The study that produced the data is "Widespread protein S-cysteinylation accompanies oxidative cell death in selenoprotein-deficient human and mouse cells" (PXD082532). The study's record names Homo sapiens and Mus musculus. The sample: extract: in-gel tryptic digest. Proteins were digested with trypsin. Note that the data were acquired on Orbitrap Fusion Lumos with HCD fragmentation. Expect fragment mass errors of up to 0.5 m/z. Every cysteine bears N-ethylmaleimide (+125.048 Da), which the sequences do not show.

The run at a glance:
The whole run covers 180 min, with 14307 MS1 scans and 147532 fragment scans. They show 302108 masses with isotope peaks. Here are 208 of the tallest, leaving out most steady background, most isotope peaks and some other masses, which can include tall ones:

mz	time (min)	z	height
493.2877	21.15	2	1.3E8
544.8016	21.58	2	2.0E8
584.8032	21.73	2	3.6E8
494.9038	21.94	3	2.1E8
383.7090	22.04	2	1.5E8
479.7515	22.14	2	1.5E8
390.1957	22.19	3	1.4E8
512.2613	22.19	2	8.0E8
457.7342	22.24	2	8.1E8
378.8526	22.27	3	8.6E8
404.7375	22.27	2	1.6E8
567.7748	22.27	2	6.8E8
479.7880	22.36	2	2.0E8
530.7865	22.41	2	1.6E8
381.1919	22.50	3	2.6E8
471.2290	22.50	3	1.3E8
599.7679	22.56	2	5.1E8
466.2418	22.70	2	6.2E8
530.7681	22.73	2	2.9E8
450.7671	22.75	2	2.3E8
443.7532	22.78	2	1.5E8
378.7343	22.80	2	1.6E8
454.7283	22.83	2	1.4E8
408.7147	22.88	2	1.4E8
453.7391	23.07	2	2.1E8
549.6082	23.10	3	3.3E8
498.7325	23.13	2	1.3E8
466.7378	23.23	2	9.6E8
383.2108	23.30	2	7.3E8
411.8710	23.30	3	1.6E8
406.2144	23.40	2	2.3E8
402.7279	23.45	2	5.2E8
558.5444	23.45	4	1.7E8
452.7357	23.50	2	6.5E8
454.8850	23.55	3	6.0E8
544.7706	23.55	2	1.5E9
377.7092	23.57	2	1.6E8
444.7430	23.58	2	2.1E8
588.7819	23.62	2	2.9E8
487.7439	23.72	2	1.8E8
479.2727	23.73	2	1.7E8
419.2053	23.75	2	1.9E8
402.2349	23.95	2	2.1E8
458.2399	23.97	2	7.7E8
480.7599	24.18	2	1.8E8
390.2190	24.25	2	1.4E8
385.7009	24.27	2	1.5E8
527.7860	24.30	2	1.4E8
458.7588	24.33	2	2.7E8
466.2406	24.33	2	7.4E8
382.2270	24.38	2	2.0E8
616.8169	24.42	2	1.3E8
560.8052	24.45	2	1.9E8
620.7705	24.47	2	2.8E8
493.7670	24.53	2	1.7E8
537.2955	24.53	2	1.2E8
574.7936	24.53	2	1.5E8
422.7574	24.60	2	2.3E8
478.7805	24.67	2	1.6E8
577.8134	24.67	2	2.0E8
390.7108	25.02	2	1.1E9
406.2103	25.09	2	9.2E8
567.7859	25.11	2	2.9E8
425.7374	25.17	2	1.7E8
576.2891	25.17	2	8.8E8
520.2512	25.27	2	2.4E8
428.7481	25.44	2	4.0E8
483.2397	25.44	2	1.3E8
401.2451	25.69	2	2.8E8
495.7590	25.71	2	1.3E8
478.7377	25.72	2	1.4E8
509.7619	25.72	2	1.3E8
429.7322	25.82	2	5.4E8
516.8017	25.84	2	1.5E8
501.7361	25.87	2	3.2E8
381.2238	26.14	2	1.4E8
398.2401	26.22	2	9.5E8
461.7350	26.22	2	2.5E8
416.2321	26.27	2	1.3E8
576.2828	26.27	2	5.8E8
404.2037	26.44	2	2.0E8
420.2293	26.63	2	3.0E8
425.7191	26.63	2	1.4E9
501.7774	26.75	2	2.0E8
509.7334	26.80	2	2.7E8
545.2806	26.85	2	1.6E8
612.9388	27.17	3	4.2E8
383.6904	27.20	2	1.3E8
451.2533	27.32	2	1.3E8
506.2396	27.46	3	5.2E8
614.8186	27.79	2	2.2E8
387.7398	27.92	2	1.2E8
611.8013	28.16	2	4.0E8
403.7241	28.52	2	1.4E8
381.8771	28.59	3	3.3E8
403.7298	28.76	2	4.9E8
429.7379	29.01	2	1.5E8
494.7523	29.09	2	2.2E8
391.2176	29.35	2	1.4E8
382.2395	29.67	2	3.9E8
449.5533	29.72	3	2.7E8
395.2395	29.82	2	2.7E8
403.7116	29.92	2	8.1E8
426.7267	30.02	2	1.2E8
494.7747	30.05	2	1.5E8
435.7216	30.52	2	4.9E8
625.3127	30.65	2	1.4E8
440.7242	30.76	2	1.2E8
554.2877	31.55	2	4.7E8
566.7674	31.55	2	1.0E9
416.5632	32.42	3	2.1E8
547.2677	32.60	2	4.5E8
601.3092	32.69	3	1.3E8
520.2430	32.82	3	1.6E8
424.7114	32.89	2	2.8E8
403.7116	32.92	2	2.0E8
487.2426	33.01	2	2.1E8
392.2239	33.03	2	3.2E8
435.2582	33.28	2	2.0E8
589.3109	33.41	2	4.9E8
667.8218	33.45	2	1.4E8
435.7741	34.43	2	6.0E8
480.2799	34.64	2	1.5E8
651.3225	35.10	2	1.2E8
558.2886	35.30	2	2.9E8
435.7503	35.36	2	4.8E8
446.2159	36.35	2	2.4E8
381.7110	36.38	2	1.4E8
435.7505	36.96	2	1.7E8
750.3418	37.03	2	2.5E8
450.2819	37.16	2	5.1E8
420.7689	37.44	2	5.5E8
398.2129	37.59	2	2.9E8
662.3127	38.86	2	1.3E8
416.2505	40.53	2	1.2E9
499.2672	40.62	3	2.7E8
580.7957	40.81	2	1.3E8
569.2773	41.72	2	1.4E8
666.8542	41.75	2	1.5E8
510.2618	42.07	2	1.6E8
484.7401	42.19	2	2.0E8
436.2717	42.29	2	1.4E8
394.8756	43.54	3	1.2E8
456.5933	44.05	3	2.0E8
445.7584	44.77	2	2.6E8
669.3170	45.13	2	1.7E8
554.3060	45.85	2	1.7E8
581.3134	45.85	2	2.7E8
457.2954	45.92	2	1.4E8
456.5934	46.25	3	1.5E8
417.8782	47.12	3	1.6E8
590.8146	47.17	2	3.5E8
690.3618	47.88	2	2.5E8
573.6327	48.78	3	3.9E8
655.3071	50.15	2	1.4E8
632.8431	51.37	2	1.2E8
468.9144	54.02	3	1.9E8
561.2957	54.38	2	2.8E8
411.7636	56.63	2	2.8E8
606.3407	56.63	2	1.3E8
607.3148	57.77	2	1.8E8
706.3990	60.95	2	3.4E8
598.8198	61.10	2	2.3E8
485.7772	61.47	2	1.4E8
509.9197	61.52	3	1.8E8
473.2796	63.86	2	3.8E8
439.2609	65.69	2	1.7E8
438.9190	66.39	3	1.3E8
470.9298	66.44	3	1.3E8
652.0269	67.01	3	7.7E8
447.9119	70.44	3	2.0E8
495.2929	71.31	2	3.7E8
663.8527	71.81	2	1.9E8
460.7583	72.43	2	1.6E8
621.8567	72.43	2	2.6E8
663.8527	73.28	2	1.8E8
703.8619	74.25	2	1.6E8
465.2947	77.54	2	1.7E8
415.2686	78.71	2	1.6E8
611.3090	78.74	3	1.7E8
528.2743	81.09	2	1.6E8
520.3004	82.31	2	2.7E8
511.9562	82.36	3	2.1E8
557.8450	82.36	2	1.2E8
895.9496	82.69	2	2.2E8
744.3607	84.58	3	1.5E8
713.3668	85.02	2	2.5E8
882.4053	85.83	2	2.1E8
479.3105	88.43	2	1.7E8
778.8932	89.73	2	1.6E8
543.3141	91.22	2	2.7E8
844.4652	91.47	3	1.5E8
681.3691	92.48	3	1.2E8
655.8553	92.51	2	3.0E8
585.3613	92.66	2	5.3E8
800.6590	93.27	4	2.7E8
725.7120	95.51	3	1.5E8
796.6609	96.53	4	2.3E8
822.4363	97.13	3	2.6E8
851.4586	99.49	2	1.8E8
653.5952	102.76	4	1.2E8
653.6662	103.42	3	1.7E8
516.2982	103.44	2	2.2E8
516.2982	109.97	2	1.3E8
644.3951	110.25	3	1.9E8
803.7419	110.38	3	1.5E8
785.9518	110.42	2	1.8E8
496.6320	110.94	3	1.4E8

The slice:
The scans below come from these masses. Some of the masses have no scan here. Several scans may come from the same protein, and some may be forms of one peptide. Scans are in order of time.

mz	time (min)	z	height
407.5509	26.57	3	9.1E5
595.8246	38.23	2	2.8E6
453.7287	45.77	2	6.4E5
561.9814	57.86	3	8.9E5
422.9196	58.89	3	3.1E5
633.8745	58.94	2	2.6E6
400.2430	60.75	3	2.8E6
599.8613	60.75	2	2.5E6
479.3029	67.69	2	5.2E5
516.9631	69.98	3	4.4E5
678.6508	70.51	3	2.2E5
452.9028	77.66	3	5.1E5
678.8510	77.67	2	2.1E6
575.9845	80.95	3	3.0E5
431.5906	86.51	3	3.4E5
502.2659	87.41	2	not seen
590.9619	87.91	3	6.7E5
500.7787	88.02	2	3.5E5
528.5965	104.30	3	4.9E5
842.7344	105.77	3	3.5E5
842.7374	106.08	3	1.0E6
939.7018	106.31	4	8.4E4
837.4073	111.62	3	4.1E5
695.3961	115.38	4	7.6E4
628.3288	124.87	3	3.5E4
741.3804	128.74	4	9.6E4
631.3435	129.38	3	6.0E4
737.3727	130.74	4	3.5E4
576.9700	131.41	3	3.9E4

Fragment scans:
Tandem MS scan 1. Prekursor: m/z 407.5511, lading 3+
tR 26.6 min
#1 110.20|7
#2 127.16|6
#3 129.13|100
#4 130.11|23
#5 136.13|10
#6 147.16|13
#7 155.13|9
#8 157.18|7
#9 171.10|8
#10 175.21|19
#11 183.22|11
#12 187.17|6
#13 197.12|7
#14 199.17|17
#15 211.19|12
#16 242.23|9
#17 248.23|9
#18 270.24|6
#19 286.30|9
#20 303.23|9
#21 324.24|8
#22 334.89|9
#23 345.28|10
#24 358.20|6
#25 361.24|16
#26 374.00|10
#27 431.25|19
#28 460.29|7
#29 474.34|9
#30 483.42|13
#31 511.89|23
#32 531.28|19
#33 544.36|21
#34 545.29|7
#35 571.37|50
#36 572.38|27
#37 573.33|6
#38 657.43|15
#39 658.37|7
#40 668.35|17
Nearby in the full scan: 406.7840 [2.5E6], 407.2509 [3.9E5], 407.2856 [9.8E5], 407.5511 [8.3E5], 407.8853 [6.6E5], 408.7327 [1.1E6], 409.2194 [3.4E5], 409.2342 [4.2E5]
Peak annotations:
mz,ion
110.20,Imm-H
157.18,y1-18
171.10,a2
175.21,y1
199.17,b2
334.89,y6^2
345.28,y3
460.29,y4
474.34,b10^2 or y9-18^2
483.42,y9^2
511.89,y10^2
531.28,y5
668.35,y6
Suggested sequence: TPGPSLHADAVR
Confidence: secure
Protein: Protocadherin gamma-C3 (PCDHGC3, Q9UN70, Homo sapiens)

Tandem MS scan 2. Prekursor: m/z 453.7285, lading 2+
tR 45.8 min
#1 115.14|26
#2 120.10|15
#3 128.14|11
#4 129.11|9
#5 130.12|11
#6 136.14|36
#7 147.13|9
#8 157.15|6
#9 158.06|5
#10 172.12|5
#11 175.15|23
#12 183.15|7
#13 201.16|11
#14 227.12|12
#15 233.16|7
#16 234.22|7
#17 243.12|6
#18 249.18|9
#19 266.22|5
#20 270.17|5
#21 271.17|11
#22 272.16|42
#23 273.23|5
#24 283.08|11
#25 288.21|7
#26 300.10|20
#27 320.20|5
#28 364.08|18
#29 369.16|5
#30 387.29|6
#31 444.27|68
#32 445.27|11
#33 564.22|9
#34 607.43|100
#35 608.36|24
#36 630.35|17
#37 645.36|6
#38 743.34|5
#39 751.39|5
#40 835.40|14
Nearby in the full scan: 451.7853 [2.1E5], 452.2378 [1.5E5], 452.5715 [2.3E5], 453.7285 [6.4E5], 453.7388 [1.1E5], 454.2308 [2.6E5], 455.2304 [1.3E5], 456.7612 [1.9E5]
Peak annotations:
mz,ion
136.14,Imm-Y
157.15,y1-18
175.15,y1
270.17,y2-18
271.17,y2-17
272.16,a2
283.08,b2-17
288.21,y2
300.10,b2
387.29,y3
444.27,y4
445.27,y4 13C
607.43,y5
608.36,y5 13C
835.40,y6
Suggested sequence: ACYGVLR
Confidence: secure
Protein: Small ribosomal subunit protein uS3 (RPS3, P23396, Homo sapiens)

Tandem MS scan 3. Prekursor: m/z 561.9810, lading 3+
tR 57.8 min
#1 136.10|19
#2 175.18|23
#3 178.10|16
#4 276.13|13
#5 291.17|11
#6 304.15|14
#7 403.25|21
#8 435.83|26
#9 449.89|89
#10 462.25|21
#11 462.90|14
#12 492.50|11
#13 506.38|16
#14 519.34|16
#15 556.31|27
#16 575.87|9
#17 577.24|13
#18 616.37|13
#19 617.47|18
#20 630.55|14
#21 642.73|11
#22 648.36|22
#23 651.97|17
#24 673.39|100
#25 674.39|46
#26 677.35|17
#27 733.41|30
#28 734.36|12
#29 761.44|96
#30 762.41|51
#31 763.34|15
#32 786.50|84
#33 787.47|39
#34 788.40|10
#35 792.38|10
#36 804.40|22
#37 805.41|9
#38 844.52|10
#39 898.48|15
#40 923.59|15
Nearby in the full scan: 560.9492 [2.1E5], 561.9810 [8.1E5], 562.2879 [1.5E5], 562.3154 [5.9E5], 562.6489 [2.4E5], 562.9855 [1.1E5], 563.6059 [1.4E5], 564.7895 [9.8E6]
Peak annotations:
mz,ion
136.10,Imm-Y
175.18,y1
449.89,b7^2
462.25,y8^2
506.38,b8^2
556.31,precursor-18^3
577.24,b4
616.37,y5
642.73,b11^2
648.36,b5
673.39,y6
674.39,y6 13C
733.41,a6
761.44,b6
762.41,b6 13C
786.50,y7
787.47,y7 13C
898.48,b7
923.59,y8
Suggested sequence: RYQEALHLGSQLLR
Confidence: secure
Protein: 26S proteasome non-ATPase regulatory subunit 11 (PSMD11, O00231, Homo sapiens)

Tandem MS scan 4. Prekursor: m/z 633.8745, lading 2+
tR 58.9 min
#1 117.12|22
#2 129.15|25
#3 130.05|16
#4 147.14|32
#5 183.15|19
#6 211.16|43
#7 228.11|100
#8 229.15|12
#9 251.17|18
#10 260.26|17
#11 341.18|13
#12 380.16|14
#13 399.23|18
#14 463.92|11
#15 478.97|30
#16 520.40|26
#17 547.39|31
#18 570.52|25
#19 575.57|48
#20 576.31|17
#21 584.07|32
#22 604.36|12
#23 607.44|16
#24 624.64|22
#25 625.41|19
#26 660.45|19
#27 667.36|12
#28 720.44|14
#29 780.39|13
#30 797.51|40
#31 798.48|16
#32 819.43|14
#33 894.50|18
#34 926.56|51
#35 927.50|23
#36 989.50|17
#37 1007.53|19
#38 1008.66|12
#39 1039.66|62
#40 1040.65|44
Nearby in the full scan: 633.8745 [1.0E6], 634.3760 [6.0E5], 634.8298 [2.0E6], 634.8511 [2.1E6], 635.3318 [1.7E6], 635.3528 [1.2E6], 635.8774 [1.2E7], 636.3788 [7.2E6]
Peak annotations:
mz,ion
129.15,y1-18
147.14,y1
211.16,b2-17
228.11,b2
260.26,y2
341.18,b3
399.23,y7^2
463.92,y8^2
520.40,y9^2
547.39,y5
607.44,b5
660.45,y6
720.44,b6
797.51,y7
798.48,y7 13C
894.50,b8
926.56,y8
927.50,y8 13C
989.50,b9-18
1007.53,b9
1008.66,b9 13C
1039.66,y9
1040.65,y9 13C
Suggested sequence: VQIEHISSLIK
Confidence: secure
Protein: 26S proteasome non-ATPase regulatory subunit 11 (PSMD11, O00231, Homo sapiens)

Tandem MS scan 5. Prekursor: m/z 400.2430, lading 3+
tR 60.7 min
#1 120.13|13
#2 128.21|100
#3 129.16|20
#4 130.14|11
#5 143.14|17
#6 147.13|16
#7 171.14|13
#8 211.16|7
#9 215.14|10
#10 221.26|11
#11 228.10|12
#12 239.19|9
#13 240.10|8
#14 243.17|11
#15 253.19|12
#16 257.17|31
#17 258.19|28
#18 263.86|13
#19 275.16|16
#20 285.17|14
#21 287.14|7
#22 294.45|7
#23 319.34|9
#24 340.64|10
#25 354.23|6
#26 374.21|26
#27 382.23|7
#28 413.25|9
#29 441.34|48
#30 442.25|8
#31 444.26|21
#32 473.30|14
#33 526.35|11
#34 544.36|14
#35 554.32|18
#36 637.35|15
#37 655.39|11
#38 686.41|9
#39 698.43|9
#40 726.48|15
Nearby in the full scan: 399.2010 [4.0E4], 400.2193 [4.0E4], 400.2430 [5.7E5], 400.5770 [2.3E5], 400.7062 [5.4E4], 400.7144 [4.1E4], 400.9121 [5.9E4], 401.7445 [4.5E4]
Peak annotations:
mz,ion
128.21,a1
147.13,y1
221.26,b3^2
257.17,y2-18
275.16,y2
319.34,b5-18^2
374.21,y3
413.25,a3 or b7^2
441.34,b3
442.25,b3 13C
444.26,y8^2
473.30,y4
544.36,y5
554.32,b4
637.35,b5-18
655.39,b5
726.48,b6
Suggested sequence: (ac)-IRELTAVVQK
Confidence: probable
Protein: Small ribosomal subunit protein uS3 (RPS3, P23396, Homo sapiens)

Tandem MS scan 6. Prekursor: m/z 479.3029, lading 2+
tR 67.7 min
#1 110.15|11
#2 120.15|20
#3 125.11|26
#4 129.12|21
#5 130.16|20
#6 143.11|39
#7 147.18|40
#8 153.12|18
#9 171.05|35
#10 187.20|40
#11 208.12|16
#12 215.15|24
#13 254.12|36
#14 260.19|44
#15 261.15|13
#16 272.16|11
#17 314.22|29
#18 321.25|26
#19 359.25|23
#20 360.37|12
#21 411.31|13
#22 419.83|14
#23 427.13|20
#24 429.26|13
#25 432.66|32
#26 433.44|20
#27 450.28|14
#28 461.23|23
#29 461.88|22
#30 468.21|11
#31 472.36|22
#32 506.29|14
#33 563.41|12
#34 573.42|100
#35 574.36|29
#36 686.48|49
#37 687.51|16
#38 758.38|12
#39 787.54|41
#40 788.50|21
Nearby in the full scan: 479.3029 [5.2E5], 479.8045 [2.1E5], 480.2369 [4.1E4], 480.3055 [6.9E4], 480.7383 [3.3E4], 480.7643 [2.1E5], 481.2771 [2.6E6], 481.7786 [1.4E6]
Peak annotations:
mz,ion
129.12,y1-18
143.11,a1
147.18,y1
171.05,b1
254.12,b2-18
260.19,y2
272.16,b2
468.21,b4-18
472.36,y4
573.42,y5
574.36,y5 13C
686.48,y6
687.51,y6 13C
787.54,y7
788.50,y7 13C
Suggested sequence: (ac)-QTLTVLIK
Confidence: probable
Protein: Protocadherin gamma-C3 (PCDHGC3, Q9UN70, Homo sapiens)

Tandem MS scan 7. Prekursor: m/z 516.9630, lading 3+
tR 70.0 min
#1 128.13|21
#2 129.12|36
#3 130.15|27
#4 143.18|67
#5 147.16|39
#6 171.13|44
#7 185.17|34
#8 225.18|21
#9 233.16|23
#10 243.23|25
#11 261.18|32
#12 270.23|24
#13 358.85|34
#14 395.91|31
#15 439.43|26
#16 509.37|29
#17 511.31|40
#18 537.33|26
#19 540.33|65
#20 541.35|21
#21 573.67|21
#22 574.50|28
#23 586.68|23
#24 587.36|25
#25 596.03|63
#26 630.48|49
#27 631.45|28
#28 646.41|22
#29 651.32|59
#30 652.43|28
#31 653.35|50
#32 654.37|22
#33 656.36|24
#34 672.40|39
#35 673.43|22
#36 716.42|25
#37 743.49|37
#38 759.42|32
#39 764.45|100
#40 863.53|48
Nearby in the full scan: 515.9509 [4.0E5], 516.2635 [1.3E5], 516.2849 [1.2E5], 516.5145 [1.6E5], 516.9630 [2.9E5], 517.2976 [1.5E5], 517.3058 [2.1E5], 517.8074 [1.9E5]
Peak annotations:
mz,ion
129.12,y1-18
147.16,y1
171.13,a1
395.91,b6^2
439.43,b7^2
511.31,precursor-18^3
540.33,b4
541.35,b4 13C
596.03,b10^2
653.35,b5
654.37,b5 13C
672.40,y6
673.43,y6 13C
759.42,y7
Suggested sequence: (ac)-RLIDLHSPSEIVK
Confidence: uncertain
Protein: Small ribosomal subunit protein uS10 (RPS20, P60866, Homo sapiens), if the peptide is right

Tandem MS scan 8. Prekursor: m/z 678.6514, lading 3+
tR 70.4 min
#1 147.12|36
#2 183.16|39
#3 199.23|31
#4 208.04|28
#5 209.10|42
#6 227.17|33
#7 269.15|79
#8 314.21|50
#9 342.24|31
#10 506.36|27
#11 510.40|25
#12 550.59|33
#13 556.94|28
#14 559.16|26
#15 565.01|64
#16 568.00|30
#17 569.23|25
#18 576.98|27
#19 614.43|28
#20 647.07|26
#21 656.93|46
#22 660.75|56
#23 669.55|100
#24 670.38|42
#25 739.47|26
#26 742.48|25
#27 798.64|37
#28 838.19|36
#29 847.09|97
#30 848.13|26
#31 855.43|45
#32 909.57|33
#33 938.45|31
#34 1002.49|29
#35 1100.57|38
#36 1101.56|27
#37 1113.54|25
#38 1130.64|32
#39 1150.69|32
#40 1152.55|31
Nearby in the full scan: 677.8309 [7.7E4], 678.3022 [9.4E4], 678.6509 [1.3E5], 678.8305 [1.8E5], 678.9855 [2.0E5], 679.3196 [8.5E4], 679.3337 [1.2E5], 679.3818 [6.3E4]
Peak annotations:
mz,ion
147.12,y1
314.21,a2
342.24,b2
559.16,b9^2 or y15-18^3
565.01,y15^3
568.00,y10-18^2
576.98,y10^2
798.64,y14^2
847.09,y15^2
1152.55,y10
Suggested sequence: CLPIESNPHSFDSPHTK
Confidence: probable
Protein: Activating signal cointegrator 1 complex subunit 3 (ASCC3, Q8N3C0, Homo sapiens)

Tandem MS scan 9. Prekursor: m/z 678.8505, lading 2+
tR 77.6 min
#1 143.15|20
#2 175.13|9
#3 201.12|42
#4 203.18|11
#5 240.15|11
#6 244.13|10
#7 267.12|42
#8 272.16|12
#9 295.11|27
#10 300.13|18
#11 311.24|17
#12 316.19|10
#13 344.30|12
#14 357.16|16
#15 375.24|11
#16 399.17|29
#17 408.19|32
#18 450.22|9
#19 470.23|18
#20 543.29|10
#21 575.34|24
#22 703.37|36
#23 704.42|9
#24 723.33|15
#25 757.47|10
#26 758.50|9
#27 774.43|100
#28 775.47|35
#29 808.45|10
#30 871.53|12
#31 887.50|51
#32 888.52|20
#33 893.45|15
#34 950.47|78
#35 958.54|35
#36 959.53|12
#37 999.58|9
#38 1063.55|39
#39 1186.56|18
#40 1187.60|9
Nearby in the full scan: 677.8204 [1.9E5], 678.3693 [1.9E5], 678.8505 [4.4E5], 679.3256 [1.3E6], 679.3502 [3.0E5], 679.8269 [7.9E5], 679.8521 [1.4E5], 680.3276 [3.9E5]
Peak annotations:
mz,ion
143.15,a2
175.13,y1
357.16,y3-18
375.24,y3
399.17,b3
470.23,b4
575.34,y5
703.37,y6
704.42,y6 13C
757.47,y7-17
774.43,y7
775.47,y7 13C
887.50,y8
888.52,y8 13C
958.54,y9
959.53,y9 13C
1186.56,y10
1187.60,y10 13C
Suggested sequence: GLCAIAQAESLR
Confidence: secure
Protein: Small ribosomal subunit protein uS3 (RPS3, P23396, Homo sapiens)

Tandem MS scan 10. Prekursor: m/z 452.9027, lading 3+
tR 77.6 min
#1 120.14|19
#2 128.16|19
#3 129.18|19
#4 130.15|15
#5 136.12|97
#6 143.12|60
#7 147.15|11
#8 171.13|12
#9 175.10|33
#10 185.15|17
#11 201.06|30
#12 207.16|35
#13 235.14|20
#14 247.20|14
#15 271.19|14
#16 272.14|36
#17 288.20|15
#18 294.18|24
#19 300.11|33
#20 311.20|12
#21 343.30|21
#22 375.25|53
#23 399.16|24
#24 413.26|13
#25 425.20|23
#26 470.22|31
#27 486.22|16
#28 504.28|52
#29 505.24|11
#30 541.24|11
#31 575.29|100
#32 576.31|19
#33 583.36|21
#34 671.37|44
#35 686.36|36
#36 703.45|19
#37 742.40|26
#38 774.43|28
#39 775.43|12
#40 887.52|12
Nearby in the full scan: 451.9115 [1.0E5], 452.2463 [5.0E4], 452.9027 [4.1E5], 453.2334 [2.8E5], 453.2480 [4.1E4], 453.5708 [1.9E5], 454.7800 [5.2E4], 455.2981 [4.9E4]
The same neutral mass as scan 9, at another charge and at about the same time. Recurring here: that scan's b3, b4, y1, y3, y5, y6, y7 and y8.
Peak annotations:
mz,ion
143.12,a2
171.13,b2
175.10,y1
271.19,y2-17
288.20,y2
343.30,y6-18^2
375.25,y3
399.16,b3
470.22,b4
486.22,y4-18
504.28,y4
505.24,y4 13C
575.29,y5
576.31,y5 13C
583.36,b5
703.45,y6
774.43,y7
775.43,y7 13C
887.52,y8
Suggested sequence: GLCAIAQAESLR
Confidence: secure
Protein: Small ribosomal subunit protein uS3 (RPS3, P23396, Homo sapiens)

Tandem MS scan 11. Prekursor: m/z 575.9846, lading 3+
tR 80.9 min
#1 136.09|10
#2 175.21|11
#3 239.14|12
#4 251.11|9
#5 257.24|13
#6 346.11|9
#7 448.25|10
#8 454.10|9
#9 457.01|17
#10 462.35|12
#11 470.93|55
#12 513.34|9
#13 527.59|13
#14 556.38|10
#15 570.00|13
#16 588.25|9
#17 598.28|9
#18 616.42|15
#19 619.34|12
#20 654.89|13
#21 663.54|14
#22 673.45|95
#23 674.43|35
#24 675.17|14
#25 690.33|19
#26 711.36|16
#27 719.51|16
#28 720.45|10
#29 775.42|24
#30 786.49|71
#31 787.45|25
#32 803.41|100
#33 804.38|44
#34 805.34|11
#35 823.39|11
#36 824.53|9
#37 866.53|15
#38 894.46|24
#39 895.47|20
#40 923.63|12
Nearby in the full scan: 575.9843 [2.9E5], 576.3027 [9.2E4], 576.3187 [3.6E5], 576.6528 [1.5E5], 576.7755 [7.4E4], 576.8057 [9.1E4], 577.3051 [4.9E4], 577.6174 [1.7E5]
Peak annotations:
mz,ion
136.09,Imm-Y
175.21,y1
470.93,b7^2
527.59,b8^2
570.00,precursor-18^3
616.42,y5
619.34,b4
663.54,b11^2
673.45,y6
674.43,y6 13C
690.33,b5
775.42,a6
786.49,y7
787.45,y7 13C
803.41,b6
804.38,b6 13C
923.63,y8
Suggested sequence: (ac)-RYQEALHLGSQLLR
Confidence: outside chance
Protein: 26S proteasome non-ATPase regulatory subunit 11 (PSMD11, O00231, Homo sapiens), if the peptide is right

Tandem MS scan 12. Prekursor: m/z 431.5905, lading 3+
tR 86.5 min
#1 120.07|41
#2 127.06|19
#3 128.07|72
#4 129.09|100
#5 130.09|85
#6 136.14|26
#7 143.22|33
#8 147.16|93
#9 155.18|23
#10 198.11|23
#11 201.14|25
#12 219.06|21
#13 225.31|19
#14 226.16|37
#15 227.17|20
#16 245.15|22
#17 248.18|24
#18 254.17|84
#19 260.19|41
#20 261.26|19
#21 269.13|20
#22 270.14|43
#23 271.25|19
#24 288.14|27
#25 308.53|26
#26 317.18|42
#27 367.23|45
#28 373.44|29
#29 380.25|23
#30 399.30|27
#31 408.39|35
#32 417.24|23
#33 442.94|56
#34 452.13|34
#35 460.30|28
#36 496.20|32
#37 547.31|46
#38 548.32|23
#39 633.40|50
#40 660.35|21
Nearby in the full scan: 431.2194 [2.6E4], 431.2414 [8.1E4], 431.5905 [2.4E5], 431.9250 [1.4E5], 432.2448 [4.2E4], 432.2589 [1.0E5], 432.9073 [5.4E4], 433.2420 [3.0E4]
Relative to scan 4, the neutral mass is about 26.02 Da heavier. The peaks in common include that scan's y1, y2, y5, y6 and y7^2. Moved by the same mass: that scan's b2 to 254.17, b3 to 367.23, b5 to 633.40.
Peak annotations:
mz,ion
129.09,y1-18
147.16,y1
226.16,a2
254.17,b2
260.19,y2
317.18,b5^2
367.23,b3
399.30,y7^2
417.24,b7^2
460.30,y4
496.20,b4
547.31,y5
633.40,b5
660.35,y6
Suggested sequence: (+26)-VQIEHISSLIK
Confidence: probable
Protein: 26S proteasome non-ATPase regulatory subunit 11 (PSMD11, O00231, Homo sapiens)

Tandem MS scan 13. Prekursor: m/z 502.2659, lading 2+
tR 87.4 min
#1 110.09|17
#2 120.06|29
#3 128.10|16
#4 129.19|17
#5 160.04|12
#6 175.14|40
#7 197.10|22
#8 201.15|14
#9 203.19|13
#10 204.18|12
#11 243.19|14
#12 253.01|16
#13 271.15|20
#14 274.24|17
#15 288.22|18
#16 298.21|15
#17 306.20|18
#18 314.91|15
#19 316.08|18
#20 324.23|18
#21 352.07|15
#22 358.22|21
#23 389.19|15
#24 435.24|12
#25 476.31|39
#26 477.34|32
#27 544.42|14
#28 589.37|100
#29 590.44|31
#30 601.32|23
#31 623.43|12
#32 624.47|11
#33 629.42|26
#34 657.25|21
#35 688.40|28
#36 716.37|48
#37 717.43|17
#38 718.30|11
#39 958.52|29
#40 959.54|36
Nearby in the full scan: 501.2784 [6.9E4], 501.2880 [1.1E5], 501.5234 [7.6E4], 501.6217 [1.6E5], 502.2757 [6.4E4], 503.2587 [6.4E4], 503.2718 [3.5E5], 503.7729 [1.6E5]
Peak annotations:
mz,ion
175.14,y1
201.15,a1
271.15,y2-17
288.22,y2
316.08,b2
389.19,y3
476.31,y4
589.37,y5
590.44,y5 13C
688.40,y6
716.37,b6
717.43,b6 13C
Suggested sequence: CSVLSTLR
Confidence: secure
Protein: Putative GTP-binding protein 6 (GTPBP6, O43824, Homo sapiens)

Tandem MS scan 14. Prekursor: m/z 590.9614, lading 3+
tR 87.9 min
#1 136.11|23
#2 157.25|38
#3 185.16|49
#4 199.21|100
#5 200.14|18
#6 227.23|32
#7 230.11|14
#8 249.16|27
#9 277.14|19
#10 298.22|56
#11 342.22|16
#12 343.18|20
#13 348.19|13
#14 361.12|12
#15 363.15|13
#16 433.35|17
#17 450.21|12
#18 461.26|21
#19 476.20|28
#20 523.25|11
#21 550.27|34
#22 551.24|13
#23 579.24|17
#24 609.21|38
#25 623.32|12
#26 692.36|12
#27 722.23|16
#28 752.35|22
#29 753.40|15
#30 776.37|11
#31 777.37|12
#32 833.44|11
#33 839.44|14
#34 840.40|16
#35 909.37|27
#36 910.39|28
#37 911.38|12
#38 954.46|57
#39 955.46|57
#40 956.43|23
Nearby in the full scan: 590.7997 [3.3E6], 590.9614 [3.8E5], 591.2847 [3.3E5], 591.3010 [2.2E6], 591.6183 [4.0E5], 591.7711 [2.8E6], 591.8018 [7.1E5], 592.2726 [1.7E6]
Peak annotations:
mz,ion
136.11,Imm-Y
199.21,b1
550.27,b4
551.24,b4 13C
623.32,y5
752.35,y6
776.37,b6
833.44,b7
Suggested sequence: (ac)-RFGFPEGSVELYAEK
Confidence: outside chance
Protein: Small ribosomal subunit protein uS3 (RPS3, P23396, Homo sapiens), if the peptide is right

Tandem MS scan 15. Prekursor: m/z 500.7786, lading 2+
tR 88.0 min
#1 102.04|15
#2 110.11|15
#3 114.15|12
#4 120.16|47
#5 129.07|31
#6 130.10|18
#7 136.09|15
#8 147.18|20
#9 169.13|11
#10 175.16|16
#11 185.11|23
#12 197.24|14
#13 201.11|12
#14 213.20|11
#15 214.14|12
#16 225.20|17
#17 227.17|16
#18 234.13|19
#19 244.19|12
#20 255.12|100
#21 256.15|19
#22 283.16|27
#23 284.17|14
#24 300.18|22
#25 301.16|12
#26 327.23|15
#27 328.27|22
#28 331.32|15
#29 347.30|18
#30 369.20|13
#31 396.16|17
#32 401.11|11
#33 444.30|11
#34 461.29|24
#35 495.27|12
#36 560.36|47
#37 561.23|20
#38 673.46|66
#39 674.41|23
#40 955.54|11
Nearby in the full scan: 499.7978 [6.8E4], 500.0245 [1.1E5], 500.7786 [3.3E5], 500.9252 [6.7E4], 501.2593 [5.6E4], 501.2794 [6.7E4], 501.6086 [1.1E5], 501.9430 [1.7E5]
Peak annotations:
mz,ion
129.07,y1-18
147.18,y1
201.11,a1
234.13,y2
300.18,a2
328.27,b2
347.30,y3
444.30,y4-17
461.29,y4
560.36,y5
561.23,y5 13C
673.46,y6
674.41,y6 13C
Suggested sequence: CVLVNLSK
Confidence: secure
Protein: NudC domain-containing protein 3 (NUDCD3, Q8IVD9, Homo sapiens)

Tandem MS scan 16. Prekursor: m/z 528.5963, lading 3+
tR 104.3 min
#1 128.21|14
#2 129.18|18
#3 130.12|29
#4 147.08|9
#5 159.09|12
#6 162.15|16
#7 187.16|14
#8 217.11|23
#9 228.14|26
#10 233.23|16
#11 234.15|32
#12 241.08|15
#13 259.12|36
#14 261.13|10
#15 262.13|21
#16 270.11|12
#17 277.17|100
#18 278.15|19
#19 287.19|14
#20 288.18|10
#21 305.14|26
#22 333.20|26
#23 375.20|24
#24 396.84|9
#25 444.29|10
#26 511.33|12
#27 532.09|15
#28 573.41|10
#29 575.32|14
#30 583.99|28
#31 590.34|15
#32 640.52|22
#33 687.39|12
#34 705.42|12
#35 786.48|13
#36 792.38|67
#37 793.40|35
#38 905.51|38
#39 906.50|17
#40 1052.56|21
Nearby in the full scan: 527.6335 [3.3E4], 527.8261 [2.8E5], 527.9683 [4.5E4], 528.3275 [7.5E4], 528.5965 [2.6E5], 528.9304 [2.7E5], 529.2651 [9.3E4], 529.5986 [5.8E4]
Peak annotations:
mz,ion
129.18,y1-18
130.12,y1-17 or a1
147.08,y1
159.09,Imm-W
277.17,a2
305.14,b2
333.20,y2
396.84,y6^2 or b6^2
444.29,y7-18^2 or y3-18
573.41,y4-17
583.99,y9^2
590.34,y4
640.52,y10^2
687.39,y5-18
705.42,y5
792.38,y6 or b6
905.51,y7
906.50,y7 13C
1052.56,y8
Suggested sequence: (ac)-DFINFISDKEWK
Confidence: favoured
Protein: Thioredoxin-related transmembrane protein 1 (TMX1, Q9H3N1, Homo sapiens), if the peptide is right

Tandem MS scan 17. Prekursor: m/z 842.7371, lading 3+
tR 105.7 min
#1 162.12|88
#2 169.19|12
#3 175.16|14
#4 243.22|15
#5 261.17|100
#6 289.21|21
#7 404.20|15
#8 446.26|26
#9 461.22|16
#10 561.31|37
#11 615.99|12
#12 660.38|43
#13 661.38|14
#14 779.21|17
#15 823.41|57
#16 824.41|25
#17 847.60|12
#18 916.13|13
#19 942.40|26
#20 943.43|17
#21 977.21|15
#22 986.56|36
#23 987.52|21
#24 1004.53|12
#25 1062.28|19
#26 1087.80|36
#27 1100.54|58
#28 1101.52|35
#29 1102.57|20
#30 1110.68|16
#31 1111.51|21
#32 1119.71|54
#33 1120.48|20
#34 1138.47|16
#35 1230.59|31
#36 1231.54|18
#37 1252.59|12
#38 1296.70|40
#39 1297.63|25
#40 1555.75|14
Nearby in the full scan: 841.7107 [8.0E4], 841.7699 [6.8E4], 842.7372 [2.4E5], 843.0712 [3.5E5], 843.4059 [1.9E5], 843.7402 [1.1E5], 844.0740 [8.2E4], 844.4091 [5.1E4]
Peak annotations:
mz,ion
162.12,a1
175.16,y1
261.17,a2
289.21,b2
404.20,b3
446.26,y4
461.22,b4
561.31,y5
615.99,b11^2
660.38,y6
661.38,y6 13C
823.41,y7
824.41,y7 13C
977.21,y17^2
986.56,y8
987.52,y8 13C
1062.28,y19^2
1100.54,y9
1101.52,y9 13C
1110.68,y20-18^2
1119.71,y20^2
1230.59,b11
1231.54,b11 13C
1296.70,y11
1297.63,y11 13C
1555.75,y14
Suggested sequence: (ac)-FVDGLM(ox)IHSGDPVNYYVDTAVR
Confidence: favoured
Protein: Small ribosomal subunit protein uS3 (RPS3, P23396, Homo sapiens), if the peptide is right

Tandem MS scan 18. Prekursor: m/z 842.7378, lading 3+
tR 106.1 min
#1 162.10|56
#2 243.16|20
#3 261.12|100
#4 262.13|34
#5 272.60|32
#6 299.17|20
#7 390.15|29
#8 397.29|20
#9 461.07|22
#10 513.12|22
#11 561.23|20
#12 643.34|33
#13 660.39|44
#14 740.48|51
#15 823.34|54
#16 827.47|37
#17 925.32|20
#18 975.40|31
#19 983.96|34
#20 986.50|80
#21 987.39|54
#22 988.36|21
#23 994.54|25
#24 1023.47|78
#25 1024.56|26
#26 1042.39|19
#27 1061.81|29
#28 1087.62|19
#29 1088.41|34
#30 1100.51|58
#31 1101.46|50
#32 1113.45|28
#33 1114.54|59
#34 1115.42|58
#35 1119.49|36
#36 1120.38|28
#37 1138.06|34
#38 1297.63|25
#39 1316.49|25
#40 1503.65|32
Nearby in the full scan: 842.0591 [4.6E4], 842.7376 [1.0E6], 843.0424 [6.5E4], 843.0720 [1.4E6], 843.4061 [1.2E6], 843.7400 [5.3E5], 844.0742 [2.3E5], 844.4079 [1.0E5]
Peak annotations:
mz,ion
162.10,a1
261.12,a2
461.07,b4
561.23,y5
643.34,y6-17
660.39,y6
823.34,y7
925.32,b16-18^2 or b16-17^2
986.50,y8
987.39,y8 13C
1061.81,y19^2
1100.51,y9
1101.46,y9 13C
1119.49,y20^2
Suggested sequence: (ac)-FVDGLM(ox)IHSGDPVNYYVDTAVR
Confidence: outside chance
Protein: Small ribosomal subunit protein uS3 (RPS3, P23396, Homo sapiens), if the peptide is right

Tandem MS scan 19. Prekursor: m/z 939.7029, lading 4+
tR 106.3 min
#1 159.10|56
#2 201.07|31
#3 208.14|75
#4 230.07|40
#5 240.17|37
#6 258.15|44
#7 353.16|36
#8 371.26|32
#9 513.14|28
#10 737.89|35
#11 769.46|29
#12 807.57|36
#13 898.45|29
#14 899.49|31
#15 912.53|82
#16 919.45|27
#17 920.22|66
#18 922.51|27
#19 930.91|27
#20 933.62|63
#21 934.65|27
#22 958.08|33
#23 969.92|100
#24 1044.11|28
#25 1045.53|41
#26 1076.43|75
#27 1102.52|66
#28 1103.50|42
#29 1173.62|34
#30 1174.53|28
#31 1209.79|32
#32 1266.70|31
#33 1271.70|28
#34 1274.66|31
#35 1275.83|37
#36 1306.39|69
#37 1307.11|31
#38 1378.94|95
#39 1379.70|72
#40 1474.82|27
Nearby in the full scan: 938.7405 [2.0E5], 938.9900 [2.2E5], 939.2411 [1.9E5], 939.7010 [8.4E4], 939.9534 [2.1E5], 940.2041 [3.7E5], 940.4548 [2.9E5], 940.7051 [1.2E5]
Peak annotations:
mz,ion
159.10,Imm-W
230.07,a2
240.17,b2-18
258.15,b2
513.14,b4-18
769.46,y7
898.45,y8
912.53,y16^2
919.45,y25^3
958.08,b17-18^2
1045.53,y9
1102.52,y10
1103.50,y10 13C
1173.62,y11
1174.53,y11 13C
1209.79,y22^2
1274.66,y12
1378.94,y25^2
Suggested sequence: QEWSPWSVPQIGHSTLVPHEWTAGFEGYSLSSR
Confidence: probable
Protein: Cytokine receptor-like factor 3 (CRLF3, Q8IUI8, Homo sapiens)

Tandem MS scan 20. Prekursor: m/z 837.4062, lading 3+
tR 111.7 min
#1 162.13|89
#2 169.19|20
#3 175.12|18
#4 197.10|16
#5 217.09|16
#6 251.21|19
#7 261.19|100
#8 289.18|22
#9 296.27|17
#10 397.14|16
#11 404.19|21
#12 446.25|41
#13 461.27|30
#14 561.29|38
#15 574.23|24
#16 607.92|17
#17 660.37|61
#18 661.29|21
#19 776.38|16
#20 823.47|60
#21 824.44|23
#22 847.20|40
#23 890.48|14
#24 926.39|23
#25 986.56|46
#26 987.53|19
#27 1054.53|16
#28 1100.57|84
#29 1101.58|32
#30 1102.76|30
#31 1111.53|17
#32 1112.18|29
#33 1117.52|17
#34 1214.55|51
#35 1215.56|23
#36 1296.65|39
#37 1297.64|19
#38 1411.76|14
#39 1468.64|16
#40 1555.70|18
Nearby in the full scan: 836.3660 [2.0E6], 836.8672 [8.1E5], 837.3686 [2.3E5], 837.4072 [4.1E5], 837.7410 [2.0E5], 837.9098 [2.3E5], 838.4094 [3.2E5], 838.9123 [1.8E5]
Peak annotations:
mz,ion
162.13,a1
175.12,y1
261.19,a2
289.18,b2
404.19,b3
446.25,y4
461.27,b4
561.29,y5
574.23,b5
607.92,b11^2
660.37,y6
661.29,y6 13C
823.47,y7
824.44,y7 13C
847.20,y15^2
926.39,b16^2
986.56,y8
987.53,y8 13C
1100.57,y9
1101.58,y9 13C
1111.53,y20^2
1214.55,b11
1215.56,b11 13C
1296.65,y11
1297.64,y11 13C
1411.76,y12
1468.64,y13
1555.70,y14
Suggested sequence: (ac)-FVDGLMIHSGDPVNYYVDTAVR
Confidence: favoured
Protein: Small ribosomal subunit protein uS3 (RPS3, P23396, Homo sapiens), if the peptide is right

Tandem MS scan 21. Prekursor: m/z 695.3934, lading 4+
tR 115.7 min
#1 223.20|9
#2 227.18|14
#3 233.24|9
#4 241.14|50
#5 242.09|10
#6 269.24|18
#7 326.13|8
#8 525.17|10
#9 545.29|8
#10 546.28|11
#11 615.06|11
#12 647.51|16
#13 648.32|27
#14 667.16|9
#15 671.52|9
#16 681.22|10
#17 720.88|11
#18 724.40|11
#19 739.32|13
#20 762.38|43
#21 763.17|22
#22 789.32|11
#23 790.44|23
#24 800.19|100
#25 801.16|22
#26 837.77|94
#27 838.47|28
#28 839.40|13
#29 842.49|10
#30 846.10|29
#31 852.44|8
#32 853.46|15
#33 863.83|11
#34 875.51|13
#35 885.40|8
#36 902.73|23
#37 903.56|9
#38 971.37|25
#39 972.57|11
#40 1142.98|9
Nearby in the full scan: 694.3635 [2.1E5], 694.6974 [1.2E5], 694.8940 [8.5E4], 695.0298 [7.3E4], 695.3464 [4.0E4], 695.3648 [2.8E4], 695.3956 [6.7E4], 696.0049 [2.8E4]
Peak annotations:
mz,ion
241.14,a2
269.24,b2
545.29,y5
720.88,y13^2
739.32,b6
762.38,y20^3
789.32,y14^2
800.19,y21^3
837.77,y22^3
838.47,b7
839.40,b7 13C
846.10,y15^2
875.51,y23^3
902.73,y16^2
971.37,y17^2
1142.98,y20^2
Suggested sequence: (ac)-LLILDEVHLLHEDRGPVLESIVAR
Confidence: outside chance
Protein: Activating signal cointegrator 1 complex subunit 3 (ASCC3, Q8N3C0, Homo sapiens), if the peptide is right

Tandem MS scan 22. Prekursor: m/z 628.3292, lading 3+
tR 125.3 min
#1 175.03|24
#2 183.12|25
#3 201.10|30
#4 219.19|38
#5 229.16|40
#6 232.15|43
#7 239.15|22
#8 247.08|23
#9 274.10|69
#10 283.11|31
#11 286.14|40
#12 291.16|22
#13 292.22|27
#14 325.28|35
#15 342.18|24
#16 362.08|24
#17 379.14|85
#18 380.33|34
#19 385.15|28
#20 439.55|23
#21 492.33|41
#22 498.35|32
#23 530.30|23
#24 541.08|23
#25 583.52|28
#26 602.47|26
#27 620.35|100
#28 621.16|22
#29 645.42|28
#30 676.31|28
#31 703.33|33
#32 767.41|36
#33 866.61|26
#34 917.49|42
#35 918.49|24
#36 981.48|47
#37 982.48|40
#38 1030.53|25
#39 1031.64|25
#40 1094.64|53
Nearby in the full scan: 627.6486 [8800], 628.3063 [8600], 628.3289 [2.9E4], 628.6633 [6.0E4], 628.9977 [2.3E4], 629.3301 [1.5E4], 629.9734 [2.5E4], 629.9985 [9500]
Peak annotations:
mz,ion
175.03,y1
232.15,y2
274.10,b3-18
292.22,b3
379.14,y3
492.33,y4
620.35,y5
621.16,y5 13C
676.31,b7
767.41,y6
866.61,y7
981.48,y8
1094.64,y9
Suggested sequence: GSFVDLGILDVM(ox)QIFGR
Confidence: secure
Protein: Activating signal cointegrator 1 complex subunit 3 (ASCC3, Q8N3C0, Homo sapiens)

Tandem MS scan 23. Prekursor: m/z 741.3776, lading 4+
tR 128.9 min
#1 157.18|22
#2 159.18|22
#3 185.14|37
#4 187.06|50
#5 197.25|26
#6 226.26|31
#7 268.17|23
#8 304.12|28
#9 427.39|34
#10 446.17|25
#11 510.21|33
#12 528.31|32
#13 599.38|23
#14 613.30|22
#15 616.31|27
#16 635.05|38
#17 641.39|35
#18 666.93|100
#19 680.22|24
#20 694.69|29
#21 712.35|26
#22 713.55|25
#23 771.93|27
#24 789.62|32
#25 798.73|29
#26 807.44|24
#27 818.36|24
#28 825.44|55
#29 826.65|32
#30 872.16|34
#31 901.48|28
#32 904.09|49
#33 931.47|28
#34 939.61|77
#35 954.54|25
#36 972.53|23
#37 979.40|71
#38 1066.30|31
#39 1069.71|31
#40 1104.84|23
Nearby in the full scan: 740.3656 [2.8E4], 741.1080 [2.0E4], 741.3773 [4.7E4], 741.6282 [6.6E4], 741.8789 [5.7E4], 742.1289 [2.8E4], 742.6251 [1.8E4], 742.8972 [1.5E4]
Peak annotations:
mz,ion
157.18,y1-18
159.18,Imm-W
187.06,a2
268.17,b3-18
304.12,y2
528.31,b5
641.39,b6
666.93,y10^2
680.22,y5
825.44,b8
904.09,y14^2
939.61,y15^2
954.54,b9-18
972.53,b9
979.40,y7
1069.71,y17^2
1104.84,y18^2
Suggested sequence: LTALELIAFLATEEDPKQWLNM(ox)DER
Confidence: probable
Protein: Activating signal cointegrator 1 complex subunit 3 (ASCC3, Q8N3C0, Homo sapiens)

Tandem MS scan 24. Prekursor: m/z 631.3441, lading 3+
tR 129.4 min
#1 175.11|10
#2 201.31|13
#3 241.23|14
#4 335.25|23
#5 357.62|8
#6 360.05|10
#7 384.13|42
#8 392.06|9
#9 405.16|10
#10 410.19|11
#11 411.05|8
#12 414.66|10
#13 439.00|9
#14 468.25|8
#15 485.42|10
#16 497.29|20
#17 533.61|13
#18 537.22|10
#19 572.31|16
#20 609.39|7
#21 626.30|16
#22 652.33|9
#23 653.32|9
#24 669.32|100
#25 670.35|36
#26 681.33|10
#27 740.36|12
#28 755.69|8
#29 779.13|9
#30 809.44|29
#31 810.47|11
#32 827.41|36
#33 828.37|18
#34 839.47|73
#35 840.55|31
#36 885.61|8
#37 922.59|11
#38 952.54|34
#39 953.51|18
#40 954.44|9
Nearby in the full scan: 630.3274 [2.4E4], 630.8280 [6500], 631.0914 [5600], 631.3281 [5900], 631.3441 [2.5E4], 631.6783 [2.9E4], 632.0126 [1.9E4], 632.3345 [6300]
Peak annotations:
mz,ion
175.11,y1
241.23,a2
335.25,y5^2
384.13,b3
497.29,b4
533.61,y9^2
572.31,y4
609.39,b5-17
626.30,b5
669.32,y5
670.35,y5 13C
740.36,b6
809.44,b7-18
810.47,b7-18 13C
827.41,b7
828.37,b7 13C
839.47,y7
840.55,y7 13C
952.54,y8
953.51,y8 13C
Suggested sequence: (ac)-LLDLENSLLGLPSFYR
Confidence: probable
Protein: PX domain-containing protein kinase-like protein (PXK, Q7Z7A4, Homo sapiens)

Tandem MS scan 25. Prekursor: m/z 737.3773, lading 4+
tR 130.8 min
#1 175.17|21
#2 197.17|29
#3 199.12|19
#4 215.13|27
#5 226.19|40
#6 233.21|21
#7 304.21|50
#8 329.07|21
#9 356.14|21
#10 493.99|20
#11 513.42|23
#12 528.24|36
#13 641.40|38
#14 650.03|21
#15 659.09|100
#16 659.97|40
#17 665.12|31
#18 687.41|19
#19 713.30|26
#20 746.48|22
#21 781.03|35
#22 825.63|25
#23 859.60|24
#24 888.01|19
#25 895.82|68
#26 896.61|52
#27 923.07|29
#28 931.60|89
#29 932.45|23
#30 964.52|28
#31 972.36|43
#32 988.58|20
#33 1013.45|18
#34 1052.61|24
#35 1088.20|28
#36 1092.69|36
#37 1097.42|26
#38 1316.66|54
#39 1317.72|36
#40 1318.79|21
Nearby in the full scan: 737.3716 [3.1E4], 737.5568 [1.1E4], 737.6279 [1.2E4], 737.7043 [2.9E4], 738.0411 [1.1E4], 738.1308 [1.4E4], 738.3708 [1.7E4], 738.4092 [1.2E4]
Relative to scan 23, this peptide measures about 16.00 Da lighter. Recurring here: scan 23's b5, b6, b8 and y2. Shifted by that mass, divided by the ion's charge: that scan's y14^2 to 895.82, y15^2 to 931.60.
Peak annotations:
mz,ion
175.17,y1
197.17,b2-18
215.13,b2
304.21,y2
528.24,b5
641.40,b6
659.09,y16^3 or y10^2
781.03,y12^2
825.63,b8
888.01,y22^3
895.82,y14^2
931.60,y15^2
1052.61,y17-18^2
1088.20,y18-18^2
1097.42,y18^2
1316.66,y10
1317.72,y10 13C
Suggested sequence: LTALELIAFLATEEDPKQWLNMDER
Confidence: secure
Protein: Activating signal cointegrator 1 complex subunit 3 (ASCC3, Q8N3C0, Homo sapiens)

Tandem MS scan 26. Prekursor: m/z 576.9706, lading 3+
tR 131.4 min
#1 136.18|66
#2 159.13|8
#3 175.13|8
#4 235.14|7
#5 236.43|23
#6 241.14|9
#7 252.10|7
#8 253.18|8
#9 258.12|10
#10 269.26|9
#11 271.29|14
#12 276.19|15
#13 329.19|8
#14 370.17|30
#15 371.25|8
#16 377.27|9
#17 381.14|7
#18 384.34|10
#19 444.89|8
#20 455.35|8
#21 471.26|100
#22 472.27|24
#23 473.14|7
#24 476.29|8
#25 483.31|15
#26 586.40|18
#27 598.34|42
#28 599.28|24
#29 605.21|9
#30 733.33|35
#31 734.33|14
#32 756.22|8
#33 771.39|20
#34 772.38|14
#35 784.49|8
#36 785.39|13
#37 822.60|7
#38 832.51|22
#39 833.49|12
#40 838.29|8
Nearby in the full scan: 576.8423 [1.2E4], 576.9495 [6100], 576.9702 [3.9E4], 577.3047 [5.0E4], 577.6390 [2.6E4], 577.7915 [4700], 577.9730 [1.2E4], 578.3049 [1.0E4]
Peak annotations:
mz,ion
136.18,b2^2
159.13,Imm-W
175.13,y1
236.43,y4^2
253.18,b2-18
271.29,b2
370.17,b3
371.25,b3 13C
455.35,a4
471.26,y4
472.27,y4 13C
483.31,b4
586.40,y5
598.34,b5
733.33,y6
734.33,y6 13C
784.49,b6
832.51,y7
833.49,y7 13C
Suggested sequence: (ac)-IDVIDWLVFDPAQR
Confidence: probable
Protein: Nuclear pore complex protein Nup107 (NUP107, P57740, Homo sapiens)

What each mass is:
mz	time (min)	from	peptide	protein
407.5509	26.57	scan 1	TPGPSLHADAVR	PCDHGC3
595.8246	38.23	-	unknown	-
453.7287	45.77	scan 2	ACYGVLR	RPS3
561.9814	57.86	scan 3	RYQEALHLGSQLLR	PSMD11
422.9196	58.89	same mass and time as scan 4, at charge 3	VQIEHISSLIK	PSMD11
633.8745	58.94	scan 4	VQIEHISSLIK	PSMD11
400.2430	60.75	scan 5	(ac)-IRELTAVVQK	RPS3
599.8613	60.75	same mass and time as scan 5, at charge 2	(ac)-IRELTAVVQK	RPS3
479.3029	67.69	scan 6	(ac)-QTLTVLIK	PCDHGC3
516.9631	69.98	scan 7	(ac)-RLIDLHSPSEIVK (uncertain)	RPS20, if the peptide is right
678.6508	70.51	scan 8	CLPIESNPHSFDSPHTK	ASCC3
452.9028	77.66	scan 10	GLCAIAQAESLR	RPS3
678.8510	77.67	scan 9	GLCAIAQAESLR	RPS3
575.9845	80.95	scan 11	(ac)-RYQEALHLGSQLLR (only a guess)	PSMD11, if the peptide is right
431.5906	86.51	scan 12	(+26)-VQIEHISSLIK	PSMD11
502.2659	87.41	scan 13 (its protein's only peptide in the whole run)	CSVLSTLR	GTPBP6 (rests on one peptide)
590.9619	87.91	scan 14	(ac)-RFGFPEGSVELYAEK (only a guess)	RPS3, if the peptide is right
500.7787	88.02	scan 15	CVLVNLSK	NUDCD3
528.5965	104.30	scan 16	(ac)-DFINFISDKEWK (uncertain)	TMX1, if the peptide is right
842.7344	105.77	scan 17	(ac)-FVDGLM(ox)IHSGDPVNYYVDTAVR (uncertain)	RPS3, if the peptide is right
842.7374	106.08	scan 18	(ac)-FVDGLM(ox)IHSGDPVNYYVDTAVR (only a guess)	RPS3, if the peptide is right
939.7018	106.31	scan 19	QEWSPWSVPQIGHSTLVPHEWTAGFEGYSLSSR	CRLF3
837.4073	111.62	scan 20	(ac)-FVDGLMIHSGDPVNYYVDTAVR (uncertain)	RPS3, if the peptide is right
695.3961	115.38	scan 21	(ac)-LLILDEVHLLHEDRGPVLESIVAR (only a guess)	ASCC3, if the peptide is right
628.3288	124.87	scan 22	GSFVDLGILDVM(ox)QIFGR	ASCC3
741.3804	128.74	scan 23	LTALELIAFLATEEDPKQWLNM(ox)DER	ASCC3
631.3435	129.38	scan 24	(ac)-LLDLENSLLGLPSFYR	PXK
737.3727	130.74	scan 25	LTALELIAFLATEEDPKQWLNMDER	ASCC3
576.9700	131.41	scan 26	(ac)-IDVIDWLVFDPAQR	NUP107

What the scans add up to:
- Scans 1 and 6: 2 peptides of Protocadherin gamma-C3 (PCDHGC3, Q9UN70, Homo sapiens). These scans cover residues 642-649 and 737-748 of its 934 residues.
- Scans 2, 5, 9 and 10: 3 peptides of Small ribosomal subunit protein uS3 (RPS3, P23396, Homo sapiens). These scans cover residues 66-75, 95-106 and 118-124 of its 243 residues. Scans 14, 17, 18 and 20 may belong here too.
- Scans 3, 4 and 12: 2 peptides of 26S proteasome non-ATPase regulatory subunit 11 (PSMD11, O00231, Homo sapiens). These scans cover residues 142-155 and 345-355 of its 422 residues. Scan 11 may belong here too.
- Scans 8, 22, 23 and 25: 3 peptides of Activating signal cointegrator 1 complex subunit 3 (ASCC3, Q8N3C0, Homo sapiens). These scans cover residues 836-852, 1570-1594 and 1874-1890 of its 2202 residues. Scan 21 may belong here too.